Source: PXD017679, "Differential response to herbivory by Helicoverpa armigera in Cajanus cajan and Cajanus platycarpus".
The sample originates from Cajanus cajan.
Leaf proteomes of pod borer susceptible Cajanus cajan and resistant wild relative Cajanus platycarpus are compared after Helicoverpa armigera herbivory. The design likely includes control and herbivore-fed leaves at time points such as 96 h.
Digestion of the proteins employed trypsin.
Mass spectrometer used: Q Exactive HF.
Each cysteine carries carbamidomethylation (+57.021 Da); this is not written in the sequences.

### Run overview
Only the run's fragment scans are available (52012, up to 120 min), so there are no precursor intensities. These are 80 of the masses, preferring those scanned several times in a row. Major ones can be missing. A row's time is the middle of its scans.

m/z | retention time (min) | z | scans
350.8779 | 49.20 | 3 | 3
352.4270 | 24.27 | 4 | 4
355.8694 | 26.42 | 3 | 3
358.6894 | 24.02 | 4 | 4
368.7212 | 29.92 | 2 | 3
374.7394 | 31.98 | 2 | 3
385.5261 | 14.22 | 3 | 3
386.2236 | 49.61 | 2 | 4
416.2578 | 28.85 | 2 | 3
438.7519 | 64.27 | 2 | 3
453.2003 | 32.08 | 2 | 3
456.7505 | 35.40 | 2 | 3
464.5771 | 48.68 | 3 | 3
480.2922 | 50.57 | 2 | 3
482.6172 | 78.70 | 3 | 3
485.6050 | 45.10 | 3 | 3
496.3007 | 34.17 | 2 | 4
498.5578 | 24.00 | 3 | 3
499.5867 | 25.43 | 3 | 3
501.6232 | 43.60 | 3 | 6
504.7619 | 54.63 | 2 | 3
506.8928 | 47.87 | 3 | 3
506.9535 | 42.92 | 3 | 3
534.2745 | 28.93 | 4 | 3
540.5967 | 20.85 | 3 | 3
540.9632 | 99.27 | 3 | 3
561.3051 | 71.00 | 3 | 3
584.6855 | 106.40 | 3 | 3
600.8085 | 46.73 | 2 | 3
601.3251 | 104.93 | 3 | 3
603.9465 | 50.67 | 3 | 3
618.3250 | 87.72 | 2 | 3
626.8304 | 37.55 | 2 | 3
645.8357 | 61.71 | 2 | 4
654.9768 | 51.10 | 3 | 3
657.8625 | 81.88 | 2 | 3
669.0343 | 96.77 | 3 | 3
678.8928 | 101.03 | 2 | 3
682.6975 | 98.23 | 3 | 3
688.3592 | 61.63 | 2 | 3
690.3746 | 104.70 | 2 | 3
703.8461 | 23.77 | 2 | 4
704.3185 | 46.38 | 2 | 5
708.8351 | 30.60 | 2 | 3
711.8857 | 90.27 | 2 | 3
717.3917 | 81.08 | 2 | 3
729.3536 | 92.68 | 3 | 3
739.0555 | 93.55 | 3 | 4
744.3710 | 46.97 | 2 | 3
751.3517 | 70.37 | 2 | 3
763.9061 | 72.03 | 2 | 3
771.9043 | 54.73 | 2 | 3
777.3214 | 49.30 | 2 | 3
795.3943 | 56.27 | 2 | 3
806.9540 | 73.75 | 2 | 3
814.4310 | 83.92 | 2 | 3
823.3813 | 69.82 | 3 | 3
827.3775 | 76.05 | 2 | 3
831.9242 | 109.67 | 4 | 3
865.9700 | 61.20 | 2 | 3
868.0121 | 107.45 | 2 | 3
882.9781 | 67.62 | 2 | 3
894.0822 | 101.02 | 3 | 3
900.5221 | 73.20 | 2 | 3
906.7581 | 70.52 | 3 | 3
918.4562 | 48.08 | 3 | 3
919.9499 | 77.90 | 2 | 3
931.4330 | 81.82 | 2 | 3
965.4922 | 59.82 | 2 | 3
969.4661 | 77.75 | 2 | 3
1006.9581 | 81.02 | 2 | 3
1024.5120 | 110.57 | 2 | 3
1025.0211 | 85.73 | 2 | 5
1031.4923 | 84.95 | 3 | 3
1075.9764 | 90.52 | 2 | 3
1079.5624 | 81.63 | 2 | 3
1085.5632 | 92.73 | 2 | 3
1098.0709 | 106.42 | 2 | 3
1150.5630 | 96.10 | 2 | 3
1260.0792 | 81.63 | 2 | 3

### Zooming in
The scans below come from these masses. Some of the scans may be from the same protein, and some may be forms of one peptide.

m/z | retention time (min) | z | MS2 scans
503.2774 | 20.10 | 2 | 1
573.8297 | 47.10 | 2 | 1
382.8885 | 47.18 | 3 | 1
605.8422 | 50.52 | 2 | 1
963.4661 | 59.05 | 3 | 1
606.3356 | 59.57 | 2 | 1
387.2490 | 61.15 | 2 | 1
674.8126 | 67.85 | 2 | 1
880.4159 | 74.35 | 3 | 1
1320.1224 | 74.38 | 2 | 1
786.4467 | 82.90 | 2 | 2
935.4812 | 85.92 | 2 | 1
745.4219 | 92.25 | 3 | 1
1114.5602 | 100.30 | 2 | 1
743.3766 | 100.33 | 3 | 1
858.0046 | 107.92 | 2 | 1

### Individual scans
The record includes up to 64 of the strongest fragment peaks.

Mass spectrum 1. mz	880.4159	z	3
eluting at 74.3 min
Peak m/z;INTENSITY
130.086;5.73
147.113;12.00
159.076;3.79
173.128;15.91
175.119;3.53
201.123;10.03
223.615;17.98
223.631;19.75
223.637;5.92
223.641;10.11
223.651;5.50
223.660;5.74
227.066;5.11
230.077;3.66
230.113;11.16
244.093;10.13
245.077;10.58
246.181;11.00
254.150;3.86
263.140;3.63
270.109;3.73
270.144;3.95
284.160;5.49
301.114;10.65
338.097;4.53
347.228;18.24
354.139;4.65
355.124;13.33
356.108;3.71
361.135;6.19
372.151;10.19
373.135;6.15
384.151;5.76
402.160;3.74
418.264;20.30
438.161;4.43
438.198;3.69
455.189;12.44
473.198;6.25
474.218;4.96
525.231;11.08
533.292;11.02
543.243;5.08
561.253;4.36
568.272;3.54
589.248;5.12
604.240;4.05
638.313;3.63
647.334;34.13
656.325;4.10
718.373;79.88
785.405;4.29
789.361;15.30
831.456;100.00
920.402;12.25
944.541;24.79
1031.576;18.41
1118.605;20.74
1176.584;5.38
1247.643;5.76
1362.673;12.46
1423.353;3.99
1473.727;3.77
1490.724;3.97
Possible sequences: {"LSTGDSLDMTQQDESSIIANDATVK": "99%"}
Labelled peaks: 147.113 = y1, 246.181 = y2, 347.228 = y3, 418.264 = y4, 533.292 = y5, 647.334 = y6, 718.373 = y7, 831.456 = y8, 944.541 = y9, 1031.576 = y10, 1118.605 = y11, 1247.643 = y12, 1362.673 = y13, 1490.724 = y14, 201.123 = b2, 474.218 = b5, 561.253 = b6, 789.361 = b8, 920.402 = b9, 130.086 = y1-NH3, 284.160 = b3-H2O, 543.243 = b6-H2O, 656.325 = b7-H2O, 173.128 = a2, 159.076 = internal-TG, 227.066 = internal-DE-H2O, 230.077 = internal-ND, 230.113 = internal-TQ, 244.093 = internal-QD, 245.077 = internal-DE, 301.114 = internal-AND, 355.124 = internal-QDE-H2O, 361.135 = internal-STGD, 372.151 = internal-QQD, 373.135 = internal-QDE, 402.160 = internal-NDAT, 473.198 = internal-TQQD

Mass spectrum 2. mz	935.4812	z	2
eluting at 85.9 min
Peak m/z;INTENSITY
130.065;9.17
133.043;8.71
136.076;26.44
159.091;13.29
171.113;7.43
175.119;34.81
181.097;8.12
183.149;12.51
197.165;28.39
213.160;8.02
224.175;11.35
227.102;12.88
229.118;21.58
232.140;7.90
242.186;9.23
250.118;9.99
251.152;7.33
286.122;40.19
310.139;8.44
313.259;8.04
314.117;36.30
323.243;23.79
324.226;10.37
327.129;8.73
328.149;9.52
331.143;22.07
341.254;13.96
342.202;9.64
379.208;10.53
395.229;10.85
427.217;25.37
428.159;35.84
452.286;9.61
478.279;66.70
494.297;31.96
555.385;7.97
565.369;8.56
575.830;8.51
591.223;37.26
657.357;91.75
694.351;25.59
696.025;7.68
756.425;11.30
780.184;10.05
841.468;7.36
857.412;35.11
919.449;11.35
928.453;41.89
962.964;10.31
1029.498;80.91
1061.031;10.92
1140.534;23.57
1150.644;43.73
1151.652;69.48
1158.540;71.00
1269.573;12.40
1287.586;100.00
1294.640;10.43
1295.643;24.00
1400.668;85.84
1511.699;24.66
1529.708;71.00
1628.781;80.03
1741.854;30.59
Possible sequences: {"KLVELEETAYTDVFGR": "99%"}
Labelled peaks: 175.119 = y1, 232.140 = y2, 379.208 = y3, 478.279 = y4, 694.351 = y6, 857.412 = y7, 928.453 = y8, 1029.498 = y9, 1158.540 = y10, 1287.586 = y11, 1400.668 = y12, 1529.708 = y13, 1628.781 = y14, 1741.854 = y15, 242.186 = b2, 341.254 = b3, 841.468 = b7, 1140.534 = y10-H2O, 1269.573 = y11-H2O, 1511.699 = y13-H2O, 224.175 = b2-H2O, 323.243 = b3-H2O, 324.226 = b3-NH3, 452.286 = b4-H2O, 565.369 = b5-H2O, 313.259 = a3, 213.160 = internal-LV, 229.118 = internal-VE, 342.202 = internal-LVE, 136.076 = Y immonium

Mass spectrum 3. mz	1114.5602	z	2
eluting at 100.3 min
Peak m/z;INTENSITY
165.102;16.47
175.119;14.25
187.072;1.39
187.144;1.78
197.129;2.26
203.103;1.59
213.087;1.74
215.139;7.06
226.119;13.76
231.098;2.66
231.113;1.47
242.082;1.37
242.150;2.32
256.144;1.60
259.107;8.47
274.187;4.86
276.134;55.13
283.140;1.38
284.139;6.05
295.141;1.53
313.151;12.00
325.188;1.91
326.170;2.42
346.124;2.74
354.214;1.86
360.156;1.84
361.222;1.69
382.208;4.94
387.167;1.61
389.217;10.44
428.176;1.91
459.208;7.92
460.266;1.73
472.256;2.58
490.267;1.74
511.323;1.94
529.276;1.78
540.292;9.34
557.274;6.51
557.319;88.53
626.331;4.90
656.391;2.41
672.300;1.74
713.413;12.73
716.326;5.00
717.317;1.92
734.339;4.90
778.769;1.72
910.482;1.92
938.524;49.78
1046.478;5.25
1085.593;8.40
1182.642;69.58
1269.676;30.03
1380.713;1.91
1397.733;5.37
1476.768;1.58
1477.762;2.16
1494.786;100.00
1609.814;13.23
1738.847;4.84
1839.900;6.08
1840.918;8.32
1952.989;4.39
Possible sequences: {"FQLTEDPQSPFPQGVPWVR": "99%"}
Labelled peaks: 175.119 = y1, 274.187 = y2, 460.266 = y3, 557.319 = y4, 656.391 = y5, 713.413 = y6, 938.524 = y8, 1085.593 = y9, 1182.642 = y10, 1269.676 = y11, 1397.733 = y12, 1494.786 = y13, 1609.814 = y14, 1738.847 = y15, 1839.900 = y16, 1952.989 = y17, 276.134 = b2, 389.217 = b3, 490.267 = b4, 734.339 = b6, 1046.478 = b9, 540.292 = y4-NH3, 626.331 = y11-H2O++, 1380.713 = y12-NH3, 1476.768 = y13-H2O, 1477.762 = y13-NH3, 259.107 = b2-NH3, 472.256 = b4-H2O, 716.326 = b6-H2O, 361.222 = a3, 187.144 = internal-LT-CO, 197.129 = internal-VP, 203.103 = internal-TE-CO, 213.087 = internal-DP, 215.139 = internal-LT, 226.119 = internal-PQ, 231.098 = internal-TE, 242.150 = internal-QL, 256.144 = internal-PW-CO, 283.140 = internal-PQG, 284.139 = internal-PW, 295.141 = internal-PQS-H2O, 313.151 = internal-PQS, 346.124 = internal-TED, 382.208 = internal-PQGV, 428.176 = internal-DPQS, 459.208 = internal-LTED, 557.274 = internal-PQSPF, 1840.918 = y16 isotope

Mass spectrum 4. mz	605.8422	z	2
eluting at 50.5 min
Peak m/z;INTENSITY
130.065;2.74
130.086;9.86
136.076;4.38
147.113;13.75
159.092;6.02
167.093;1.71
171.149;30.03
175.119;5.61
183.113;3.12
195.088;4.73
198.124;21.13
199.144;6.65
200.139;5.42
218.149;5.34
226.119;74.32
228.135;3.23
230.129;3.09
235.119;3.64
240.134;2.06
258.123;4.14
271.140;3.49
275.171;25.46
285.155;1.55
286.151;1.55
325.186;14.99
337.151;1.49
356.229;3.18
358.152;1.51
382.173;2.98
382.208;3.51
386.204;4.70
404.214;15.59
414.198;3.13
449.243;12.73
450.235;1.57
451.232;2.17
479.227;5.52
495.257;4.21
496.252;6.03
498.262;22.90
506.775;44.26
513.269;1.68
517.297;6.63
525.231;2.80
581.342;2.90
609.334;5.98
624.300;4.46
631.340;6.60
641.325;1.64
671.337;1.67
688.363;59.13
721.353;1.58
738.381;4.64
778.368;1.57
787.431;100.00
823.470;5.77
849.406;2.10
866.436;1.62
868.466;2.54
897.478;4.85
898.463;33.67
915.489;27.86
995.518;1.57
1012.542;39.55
Possible sequences: {"VVPQVGNIEGAK": "99%"}
Labelled peaks: 147.113 = y1, 218.149 = y2, 275.171 = y3, 404.214 = y4, 517.297 = y5, 631.340 = y6, 688.363 = y7, 787.431 = y8, 915.489 = y9, 1012.542 = y10, 506.775 = y10++, 199.144 = b2, 130.086 = y1-NH3, 200.139 = y2-H2O, 386.204 = y4-H2O, 671.337 = y7-NH3, 897.478 = y9-H2O, 898.463 = y9-NH3, 449.243 = y9-H2O++, 995.518 = y10-NH3, 498.262 = y10-NH3++, 171.149 = a2, 198.124 = internal-PQ-CO, 226.119 = internal-PQ, 228.135 = internal-QV, 271.140 = internal-VGN, 285.155 = internal-QVG, 325.186 = internal-VPQ, 382.208 = internal-PQVG, 414.198 = internal-GNIE, 496.252 = internal-PQVGN, 609.334 = internal-PQVGNI

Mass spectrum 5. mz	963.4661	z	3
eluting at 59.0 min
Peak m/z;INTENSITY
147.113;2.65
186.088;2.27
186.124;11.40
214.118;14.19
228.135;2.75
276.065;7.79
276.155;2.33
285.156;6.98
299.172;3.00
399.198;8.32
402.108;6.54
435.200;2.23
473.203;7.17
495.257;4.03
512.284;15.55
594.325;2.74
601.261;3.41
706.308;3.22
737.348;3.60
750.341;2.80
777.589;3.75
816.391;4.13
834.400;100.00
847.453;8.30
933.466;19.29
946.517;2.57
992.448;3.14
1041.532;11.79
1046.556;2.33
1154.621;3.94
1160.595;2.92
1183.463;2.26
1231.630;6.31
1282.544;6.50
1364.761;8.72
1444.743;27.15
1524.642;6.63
Possible sequences: {"DCGSLPAHESEVNQPIIGHSTINGVEK": "90%"}
Labelled peaks: 147.113 = y1, 276.155 = y2, 847.453 = y8, 1041.532 = y10, 1154.621 = y11, 1364.761 = y13, 276.065 = b2, 1183.463 = b11, 1282.544 = b12, 1524.642 = b14, 402.108 = b4-H2O, 285.156 = internal-ING, 435.200 = internal-PAHE

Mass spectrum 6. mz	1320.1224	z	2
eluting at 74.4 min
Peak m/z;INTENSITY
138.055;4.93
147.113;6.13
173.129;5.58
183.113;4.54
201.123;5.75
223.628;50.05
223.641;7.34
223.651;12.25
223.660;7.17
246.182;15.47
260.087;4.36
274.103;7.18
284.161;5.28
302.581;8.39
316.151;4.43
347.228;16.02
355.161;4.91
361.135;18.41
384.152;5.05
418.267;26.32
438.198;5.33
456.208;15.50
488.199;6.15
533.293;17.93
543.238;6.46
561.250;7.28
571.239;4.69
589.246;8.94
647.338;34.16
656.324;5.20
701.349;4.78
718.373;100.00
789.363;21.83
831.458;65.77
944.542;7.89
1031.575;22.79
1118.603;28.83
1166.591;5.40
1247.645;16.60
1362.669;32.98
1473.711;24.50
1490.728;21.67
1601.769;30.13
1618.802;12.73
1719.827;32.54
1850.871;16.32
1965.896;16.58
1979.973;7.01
Same neutral mass as scan 1, in a different charge state and at about the same time. Shared peaks include scan 1's y7, y8, y9, y10, y11, y12, y13 and y14.
Possible sequences: {"LSTGDSLDMTQQDESSIIANDATVK": "99%"}
Labelled peaks: 147.113 = y1, 246.182 = y2, 347.228 = y3, 418.267 = y4, 533.293 = y5, 647.338 = y6, 718.373 = y7, 831.458 = y8, 944.542 = y9, 1031.575 = y10, 1118.603 = y11, 1247.645 = y12, 1362.669 = y13, 1490.728 = y14, 1618.802 = y15, 1719.827 = y16, 1850.871 = y17, 1965.896 = y18, 201.123 = b2, 561.250 = b6, 789.363 = b8, 701.349 = y7-NH3, 1473.711 = y14-NH3, 1601.769 = y15-NH3, 183.113 = b2-H2O, 284.161 = b3-H2O, 456.208 = b5-H2O, 543.238 = b6-H2O, 656.324 = b7-H2O, 173.129 = a2, 260.087 = internal-GDS, 274.103 = internal-TGD, 316.151 = internal-DSL, 361.135 = internal-STGD

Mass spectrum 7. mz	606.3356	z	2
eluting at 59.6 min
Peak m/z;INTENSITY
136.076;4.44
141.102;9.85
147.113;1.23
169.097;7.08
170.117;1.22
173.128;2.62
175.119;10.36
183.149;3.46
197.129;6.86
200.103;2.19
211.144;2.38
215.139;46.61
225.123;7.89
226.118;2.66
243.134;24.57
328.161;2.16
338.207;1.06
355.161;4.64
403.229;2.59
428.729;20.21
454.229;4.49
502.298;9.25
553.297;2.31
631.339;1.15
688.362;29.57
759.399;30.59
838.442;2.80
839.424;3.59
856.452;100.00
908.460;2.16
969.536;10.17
Possible sequences: {"EILPAGEVVER": "99%"}
Labelled peaks: 175.119 = y1, 403.229 = y3, 502.298 = y4, 631.339 = y5, 688.362 = y6, 759.399 = y7, 856.452 = y8, 428.729 = y8++, 969.536 = y9, 243.134 = b2, 838.442 = y8-H2O, 839.424 = y8-NH3, 225.123 = b2-H2O, 338.207 = b3-H2O, 215.139 = a2, 141.102 = internal-PA-CO, 169.097 = internal-PA, 183.149 = internal-LP-CO, 211.144 = internal-LP, 226.118 = internal-PAG, 355.161 = internal-PAGE, 454.229 = internal-PAGEV, 553.297 = internal-PAGEVV

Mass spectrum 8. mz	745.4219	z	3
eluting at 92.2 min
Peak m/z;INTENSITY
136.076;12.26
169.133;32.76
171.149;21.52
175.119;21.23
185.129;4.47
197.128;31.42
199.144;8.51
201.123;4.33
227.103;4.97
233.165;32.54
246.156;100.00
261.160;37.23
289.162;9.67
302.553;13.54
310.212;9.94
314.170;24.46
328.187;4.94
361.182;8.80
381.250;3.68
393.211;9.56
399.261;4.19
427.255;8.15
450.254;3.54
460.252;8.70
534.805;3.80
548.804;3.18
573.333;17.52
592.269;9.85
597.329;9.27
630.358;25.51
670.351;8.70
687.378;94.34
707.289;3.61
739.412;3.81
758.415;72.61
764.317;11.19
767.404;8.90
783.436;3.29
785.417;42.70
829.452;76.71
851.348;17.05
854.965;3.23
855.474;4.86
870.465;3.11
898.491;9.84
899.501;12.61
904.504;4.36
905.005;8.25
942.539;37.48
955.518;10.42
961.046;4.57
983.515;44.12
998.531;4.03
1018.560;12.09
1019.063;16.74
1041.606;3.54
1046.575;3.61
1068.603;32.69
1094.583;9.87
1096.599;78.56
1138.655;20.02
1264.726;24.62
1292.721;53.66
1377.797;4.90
Possible sequences: {"VVDLVGDREIPVIAAGGIVDAR": "99%"}
Labelled peaks: 175.119 = y1, 246.156 = y2, 361.182 = y3, 460.252 = y4, 573.333 = y5, 630.358 = y6, 687.378 = y7, 758.415 = y8, 829.452 = y9, 942.539 = y10, 1041.606 = y11, 1138.655 = y12, 854.965 = y17++, 904.504 = y18++, 961.046 = y19++, 1018.560 = y20++, 199.144 = b2, 314.170 = b3, 427.255 = b4, 983.515 = b9, 1096.599 = b10, 548.804 = b10++, 597.329 = b11++, 1292.721 = b12, 670.351 = y7-NH3, 171.149 = a2, 399.261 = a4, 955.518 = a9, 1068.603 = a10, 1264.726 = a12, 739.412 = parent-H2O+++, 169.133 = internal-PV-CO, 185.129 = internal-IA, 197.128 = internal-PV, 310.212 = internal-IPV, 328.187 = internal-VDL, 381.250 = internal-PVIA, 855.474 = y17++ isotope, 905.005 = y18++ isotope, 1019.063 = y20++ isotope

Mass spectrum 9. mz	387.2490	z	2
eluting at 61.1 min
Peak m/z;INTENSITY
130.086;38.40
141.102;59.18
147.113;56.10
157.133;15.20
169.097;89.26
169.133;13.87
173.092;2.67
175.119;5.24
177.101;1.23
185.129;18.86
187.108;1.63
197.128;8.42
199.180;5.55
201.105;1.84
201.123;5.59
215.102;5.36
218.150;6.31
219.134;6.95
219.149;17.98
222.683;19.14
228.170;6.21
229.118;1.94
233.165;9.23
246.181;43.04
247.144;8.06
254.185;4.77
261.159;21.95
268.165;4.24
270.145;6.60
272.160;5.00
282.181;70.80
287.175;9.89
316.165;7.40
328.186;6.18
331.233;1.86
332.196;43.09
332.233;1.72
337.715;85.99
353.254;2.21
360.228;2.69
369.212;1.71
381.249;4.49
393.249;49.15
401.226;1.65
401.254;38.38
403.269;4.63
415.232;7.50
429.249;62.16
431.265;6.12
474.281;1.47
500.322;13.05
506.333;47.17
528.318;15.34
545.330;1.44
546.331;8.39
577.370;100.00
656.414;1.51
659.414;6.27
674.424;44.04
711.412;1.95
Possible sequences: {"VPAIFVK": "99%"}
Labelled peaks: 147.113 = y1, 246.181 = y2, 393.249 = y3, 506.333 = y4, 577.370 = y5, 674.424 = y6, 337.715 = y6++, 197.128 = b2, 268.165 = b3, 381.249 = b4, 528.318 = b5, 130.086 = y1-NH3, 228.170 = y2-H2O, 169.133 = a2, 353.254 = a4, 500.322 = a5, 141.102 = internal-PA-CO, 157.133 = internal-AI-CO, 169.097 = internal-PA, 185.129 = internal-AI, 219.149 = internal-FV-CO, 233.165 = internal-IF-CO, 247.144 = internal-FV, 261.159 = internal-IF, 282.181 = internal-PAI, 332.196 = internal-AIF, 360.228 = internal-IFV, 429.249 = internal-PAIF, 431.265 = internal-AIFV

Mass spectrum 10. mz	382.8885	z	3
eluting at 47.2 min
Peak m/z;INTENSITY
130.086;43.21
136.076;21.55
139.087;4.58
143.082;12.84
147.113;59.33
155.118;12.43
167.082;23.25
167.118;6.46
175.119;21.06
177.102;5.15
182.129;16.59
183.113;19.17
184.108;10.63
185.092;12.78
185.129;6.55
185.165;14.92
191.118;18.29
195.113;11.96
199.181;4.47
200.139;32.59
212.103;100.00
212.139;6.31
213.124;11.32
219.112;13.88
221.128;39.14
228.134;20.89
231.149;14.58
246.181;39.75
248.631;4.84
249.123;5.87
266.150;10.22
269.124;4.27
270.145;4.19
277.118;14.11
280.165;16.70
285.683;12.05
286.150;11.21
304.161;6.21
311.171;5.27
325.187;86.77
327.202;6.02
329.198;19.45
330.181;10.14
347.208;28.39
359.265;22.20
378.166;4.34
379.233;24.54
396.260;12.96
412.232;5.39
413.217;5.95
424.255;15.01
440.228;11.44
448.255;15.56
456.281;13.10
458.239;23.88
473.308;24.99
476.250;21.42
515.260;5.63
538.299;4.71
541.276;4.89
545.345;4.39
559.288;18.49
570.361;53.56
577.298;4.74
Possible sequences: {"KAFETPNLVK": "99%"}
Labelled peaks: 147.113 = y1, 246.181 = y2, 359.265 = y3, 473.308 = y4, 570.361 = y5, 285.683 = y5++, 200.139 = b2, 347.208 = b3, 476.250 = b4, 577.298 = b5, 130.086 = y1-NH3, 456.281 = y4-NH3, 327.202 = y6-H2O++, 182.129 = b2-H2O, 183.113 = b2-NH3, 329.198 = b3-H2O, 330.181 = b3-NH3, 458.239 = b4-H2O, 559.288 = b5-H2O, 448.255 = a4, 184.108 = internal-PN-CO, 191.118 = internal-AF-CO, 212.103 = internal-PN, 219.112 = internal-AF, 228.134 = internal-NL, 249.123 = internal-FE-CO, 277.118 = internal-FE, 325.187 = internal-PNL, 378.166 = internal-FET, 424.255 = internal-PNLV

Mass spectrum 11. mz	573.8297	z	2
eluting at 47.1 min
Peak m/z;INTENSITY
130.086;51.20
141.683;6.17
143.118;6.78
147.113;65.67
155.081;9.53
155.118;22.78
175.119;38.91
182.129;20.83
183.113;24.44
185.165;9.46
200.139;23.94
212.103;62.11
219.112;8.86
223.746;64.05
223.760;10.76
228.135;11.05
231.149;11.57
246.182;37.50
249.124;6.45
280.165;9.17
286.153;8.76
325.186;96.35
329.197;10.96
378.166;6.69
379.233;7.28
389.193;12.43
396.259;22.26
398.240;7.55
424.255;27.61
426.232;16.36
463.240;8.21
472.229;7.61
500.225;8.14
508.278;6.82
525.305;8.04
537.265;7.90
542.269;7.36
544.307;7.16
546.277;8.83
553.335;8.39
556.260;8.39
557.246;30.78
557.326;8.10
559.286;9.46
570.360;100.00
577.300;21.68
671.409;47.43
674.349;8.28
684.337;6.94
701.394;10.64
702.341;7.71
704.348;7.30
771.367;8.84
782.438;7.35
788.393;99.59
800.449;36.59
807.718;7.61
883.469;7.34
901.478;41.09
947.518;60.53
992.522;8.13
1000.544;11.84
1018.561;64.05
Same neutral mass as scan 10, in a different charge state and at about the same time. Shared peaks include scan 10's b2, b5, y1, y2 and y5.
Possible sequences: {"KAFETPNLVK": "99%"}
Labelled peaks: 147.113 = y1, 246.182 = y2, 570.360 = y5, 671.409 = y6, 800.449 = y7, 947.518 = y8, 1018.561 = y9, 200.139 = b2, 577.300 = b5, 674.349 = b6, 788.393 = b7, 901.478 = b8, 1000.544 = b9, 130.086 = y1-NH3, 553.335 = y5-NH3, 782.438 = y7-H2O, 182.129 = b2-H2O, 183.113 = b2-NH3, 329.197 = b3-H2O, 559.286 = b5-H2O, 771.367 = b7-NH3, 883.469 = b8-H2O, 212.103 = internal-PN, 219.112 = internal-AF, 228.135 = internal-NL, 325.186 = internal-PNL, 378.166 = internal-FET, 424.255 = internal-PNLV, 426.232 = internal-TPNL

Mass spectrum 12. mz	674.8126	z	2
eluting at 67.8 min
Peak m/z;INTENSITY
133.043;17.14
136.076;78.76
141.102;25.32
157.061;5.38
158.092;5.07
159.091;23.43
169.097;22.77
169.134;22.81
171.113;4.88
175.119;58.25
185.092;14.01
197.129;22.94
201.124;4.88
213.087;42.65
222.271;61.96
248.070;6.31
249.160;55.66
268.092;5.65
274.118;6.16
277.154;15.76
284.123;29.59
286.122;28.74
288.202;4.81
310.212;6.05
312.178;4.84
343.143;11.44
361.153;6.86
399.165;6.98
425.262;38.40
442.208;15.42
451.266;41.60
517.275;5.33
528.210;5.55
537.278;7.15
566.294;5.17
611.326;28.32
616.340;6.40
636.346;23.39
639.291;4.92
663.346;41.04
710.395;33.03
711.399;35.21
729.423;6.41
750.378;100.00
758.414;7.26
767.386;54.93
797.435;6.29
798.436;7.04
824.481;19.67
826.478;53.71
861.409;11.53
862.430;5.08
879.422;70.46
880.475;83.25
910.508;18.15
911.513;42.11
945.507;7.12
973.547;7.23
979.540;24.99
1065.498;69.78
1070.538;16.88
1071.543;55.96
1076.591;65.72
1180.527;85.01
Possible sequences: {"APDWESPDYLR": "99%"}
Labelled peaks: 175.119 = y1, 288.202 = y2, 451.266 = y3, 566.294 = y4, 663.346 = y5, 750.378 = y6, 879.422 = y7, 1065.498 = y8, 1180.527 = y9, 639.291 = y10++, 169.097 = b2, 284.123 = b3, 158.092 = y1-NH3, 861.409 = y7-H2O, 141.102 = a2, 399.165 = internal-PDW, 528.210 = internal-PDWE, 136.076 = Y immonium, 159.091 = W immonium
Apparently also in the isolation window: ASNPVIMVQAYR/2 at m/z 674.86, with 537.278 = y4, 636.346 = y5, 767.386 = y6, 880.475 = y7, 979.540 = y8, 1076.591 = y9

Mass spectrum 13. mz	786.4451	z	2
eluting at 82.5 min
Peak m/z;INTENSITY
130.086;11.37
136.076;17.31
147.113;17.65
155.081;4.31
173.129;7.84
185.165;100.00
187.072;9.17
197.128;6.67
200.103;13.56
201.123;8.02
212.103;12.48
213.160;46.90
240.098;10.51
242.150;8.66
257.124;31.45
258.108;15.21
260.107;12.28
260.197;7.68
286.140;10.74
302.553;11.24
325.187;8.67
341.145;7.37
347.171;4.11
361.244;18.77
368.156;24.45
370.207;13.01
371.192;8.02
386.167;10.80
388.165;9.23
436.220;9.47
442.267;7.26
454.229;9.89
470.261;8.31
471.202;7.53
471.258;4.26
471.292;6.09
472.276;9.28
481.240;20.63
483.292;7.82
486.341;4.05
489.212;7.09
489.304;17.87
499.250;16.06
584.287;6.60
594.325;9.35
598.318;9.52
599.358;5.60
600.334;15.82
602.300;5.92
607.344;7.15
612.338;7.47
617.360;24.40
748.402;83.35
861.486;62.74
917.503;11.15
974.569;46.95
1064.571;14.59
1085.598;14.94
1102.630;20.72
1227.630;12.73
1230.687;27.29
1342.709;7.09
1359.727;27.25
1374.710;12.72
Possible sequences: {"LVEGAQLIMQQTLK": "99%"}
Labelled peaks: 147.113 = y1, 260.197 = y2, 361.244 = y3, 489.304 = y4, 617.360 = y5, 748.402 = y6, 861.486 = y7, 974.569 = y8, 1102.630 = y9, 1230.687 = y11, 1359.727 = y12, 213.160 = b2, 470.261 = b5, 598.318 = b6, 130.086 = y1-NH3, 471.292 = y4-H2O, 472.276 = y4-NH3, 600.334 = y5-NH3, 1085.598 = y9-NH3, 1342.709 = y12-NH3, 185.165 = a2, 442.267 = a5, 187.072 = internal-EG, 200.103 = internal-AQ, 240.098 = internal-EGA-H2O, 242.150 = internal-QL, 257.124 = internal-QQ, 258.108 = internal-EGA, 260.107 = internal-MQ, 286.140 = internal-VEG, 370.207 = internal-GAQL, 386.167 = internal-EGAQ, 388.165 = internal-MQQ, 471.258 = internal-QQTL, 489.212 = internal-MQQT

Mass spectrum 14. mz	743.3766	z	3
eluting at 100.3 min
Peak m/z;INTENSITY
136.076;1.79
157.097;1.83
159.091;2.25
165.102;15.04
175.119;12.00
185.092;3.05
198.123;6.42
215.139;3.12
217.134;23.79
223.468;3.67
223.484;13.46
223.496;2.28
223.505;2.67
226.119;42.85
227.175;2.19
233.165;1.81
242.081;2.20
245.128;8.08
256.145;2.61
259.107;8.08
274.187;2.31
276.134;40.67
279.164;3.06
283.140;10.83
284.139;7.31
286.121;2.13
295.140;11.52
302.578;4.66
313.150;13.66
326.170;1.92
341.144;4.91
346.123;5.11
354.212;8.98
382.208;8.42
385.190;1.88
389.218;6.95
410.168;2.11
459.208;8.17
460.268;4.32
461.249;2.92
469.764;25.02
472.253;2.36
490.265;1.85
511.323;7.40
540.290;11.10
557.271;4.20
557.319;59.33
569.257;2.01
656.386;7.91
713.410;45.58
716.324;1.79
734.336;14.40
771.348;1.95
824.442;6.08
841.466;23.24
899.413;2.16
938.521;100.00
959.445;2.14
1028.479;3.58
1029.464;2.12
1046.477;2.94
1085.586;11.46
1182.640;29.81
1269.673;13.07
Same neutral mass as scan 3, in a different charge state and at about the same time. Recurring here: that scan's y3, y4, y5, y6, y8, y9, y10 and y11.
Possible sequences: {"FQLTEDPQSPFPQGVPWVR": "99%"}
Labelled peaks: 175.119 = y1, 274.187 = y2, 460.268 = y3, 557.319 = y4, 279.164 = y4++, 656.386 = y5, 713.410 = y6, 841.466 = y7, 938.521 = y8, 469.764 = y8++, 1085.586 = y9, 1182.640 = y10, 1269.673 = y11, 276.134 = b2, 389.218 = b3, 490.265 = b4, 734.336 = b6, 959.445 = b8, 1046.477 = b9, 540.290 = y4-NH3, 824.442 = y7-NH3, 461.249 = y8-NH3++, 259.107 = b2-NH3, 472.253 = b4-H2O, 716.324 = b6-H2O, 157.097 = internal-GV, 185.092 = internal-SP, 198.123 = internal-PQ-CO, 215.139 = internal-LT, 217.134 = internal-PF-CO, 226.119 = internal-PQ, 245.128 = internal-PF, 256.145 = internal-PW-CO, 283.140 = internal-PQG, 284.139 = internal-PW, 295.140 = internal-PQS-H2O, 313.150 = internal-PQS, 341.144 = internal-DPQ, 346.123 = internal-TED, 382.208 = internal-PQGV, 459.208 = internal-LTED, 557.271 = internal-PQSPF, 159.091 = W immonium

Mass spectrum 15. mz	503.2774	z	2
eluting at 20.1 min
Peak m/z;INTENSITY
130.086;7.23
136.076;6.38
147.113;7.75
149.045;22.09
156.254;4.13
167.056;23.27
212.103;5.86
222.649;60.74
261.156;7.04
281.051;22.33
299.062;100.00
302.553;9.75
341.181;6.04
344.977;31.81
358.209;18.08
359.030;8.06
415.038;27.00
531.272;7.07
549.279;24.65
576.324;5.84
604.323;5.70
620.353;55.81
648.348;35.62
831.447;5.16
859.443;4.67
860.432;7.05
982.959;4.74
Possible sequences: {"RYAGTVPNK": "90%"}
Labelled peaks: 147.113 = y1, 261.156 = y2, 358.209 = y3, 549.279 = b5, 648.348 = b6, 859.443 = b8, 130.086 = y1-NH3, 341.181 = y3-NH3, 531.272 = b5-H2O, 620.353 = a6, 831.447 = a8, 136.076 = Y immonium

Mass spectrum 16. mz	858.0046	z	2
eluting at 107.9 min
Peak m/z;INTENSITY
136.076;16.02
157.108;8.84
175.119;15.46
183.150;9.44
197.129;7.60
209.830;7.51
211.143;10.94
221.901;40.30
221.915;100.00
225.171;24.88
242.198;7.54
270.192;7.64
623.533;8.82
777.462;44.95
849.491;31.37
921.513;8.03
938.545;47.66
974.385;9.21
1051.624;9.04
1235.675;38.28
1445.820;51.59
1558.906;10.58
Possible sequences: {"RIPIPVFDLYGVGLR": "90%"}
Labelled peaks: 175.119 = y1, 777.462 = y7, 1235.675 = y11, 1445.820 = y13, 1558.906 = y14, 270.192 = b2, 938.545 = b8, 1051.624 = b9, 157.108 = y1-H2O, 921.513 = b8-NH3, 242.198 = a2, 849.491 = parent-NH3++, 183.150 = internal-IP-CO, 197.129 = internal-PV, 211.143 = internal-IP, 136.076 = Y immonium

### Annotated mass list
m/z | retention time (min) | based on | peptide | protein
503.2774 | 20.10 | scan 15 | RYAGTVPNK | 2-nitropropane dioxygenase (A0A151T0R0)
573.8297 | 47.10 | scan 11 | KAFETPNLVK | 5'-methylthioadenosine/S-adenosylhomocysteine nucleosidase (A0A151TD53)
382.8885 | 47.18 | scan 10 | KAFETPNLVK | 5'-methylthioadenosine/S-adenosylhomocysteine nucleosidase (A0A151TD53)
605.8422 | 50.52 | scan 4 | VVPQVGNIEGAK | 2-nitropropane dioxygenase (A0A151T0R0)
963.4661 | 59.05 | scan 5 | DCGSLPAHESEVNQPIIGHSTINGVEK | 2-nitropropane dioxygenase (A0A151T0R0)
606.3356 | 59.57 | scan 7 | EILPAGEVVER | 2-nitropropane dioxygenase (A0A151T0R0)
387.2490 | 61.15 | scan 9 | VPAIFVK | 5'-methylthioadenosine/S-adenosylhomocysteine nucleosidase (A0A151TD53)
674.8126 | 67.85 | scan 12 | APDWESPDYLR | 2-nitropropane dioxygenase (A0A151T0R0)
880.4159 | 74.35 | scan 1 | LSTGDSLDMTQQDESSIIANDATVK | 5'-methylthioadenosine/S-adenosylhomocysteine nucleosidase (A0A151TD53)
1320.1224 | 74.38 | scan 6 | LSTGDSLDMTQQDESSIIANDATVK | 5'-methylthioadenosine/S-adenosylhomocysteine nucleosidase (A0A151TD53)
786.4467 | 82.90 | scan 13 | LVEGAQLIMQQTLK | 2-nitropropane dioxygenase (A0A151T0R0)
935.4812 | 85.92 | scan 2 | KLVELEETAYTDVFGR | 2-nitropropane dioxygenase (A0A151T0R0)
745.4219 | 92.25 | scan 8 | VVDLVGDREIPVIAAGGIVDAR | 2-nitropropane dioxygenase (A0A151T0R0)
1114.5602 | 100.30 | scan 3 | FQLTEDPQSPFPQGVPWVR | 5'-methylthioadenosine/S-adenosylhomocysteine nucleosidase (A0A151TD53)
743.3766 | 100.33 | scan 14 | FQLTEDPQSPFPQGVPWVR | 5'-methylthioadenosine/S-adenosylhomocysteine nucleosidase (A0A151TD53)
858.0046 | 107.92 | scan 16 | RIPIPVFDLYGVGLR | 5'-methylthioadenosine/S-adenosylhomocysteine nucleosidase (A0A151TD53)

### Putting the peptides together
- Scans 1, 3, 6, 9, 10, 11, 14 and 16: 5 peptides of 5'-methylthioadenosine/S-adenosylhomocysteine nucleosidase (KK1_019578, A0A151TD53). These scans cover residues 44-62, 140-164, 173-197 and 213-219 of its 265 residues.
- Scans 2, 4, 5, 7, 8, 12, 13 and 15: 8 peptides of 2-nitropropane dioxygenase (KK1_022978, A0A151T0R0). These scans cover residues 42-52, 113-124, 158-179, 213-228, 246-272, 276-284 and 306-330 of its 330 residues.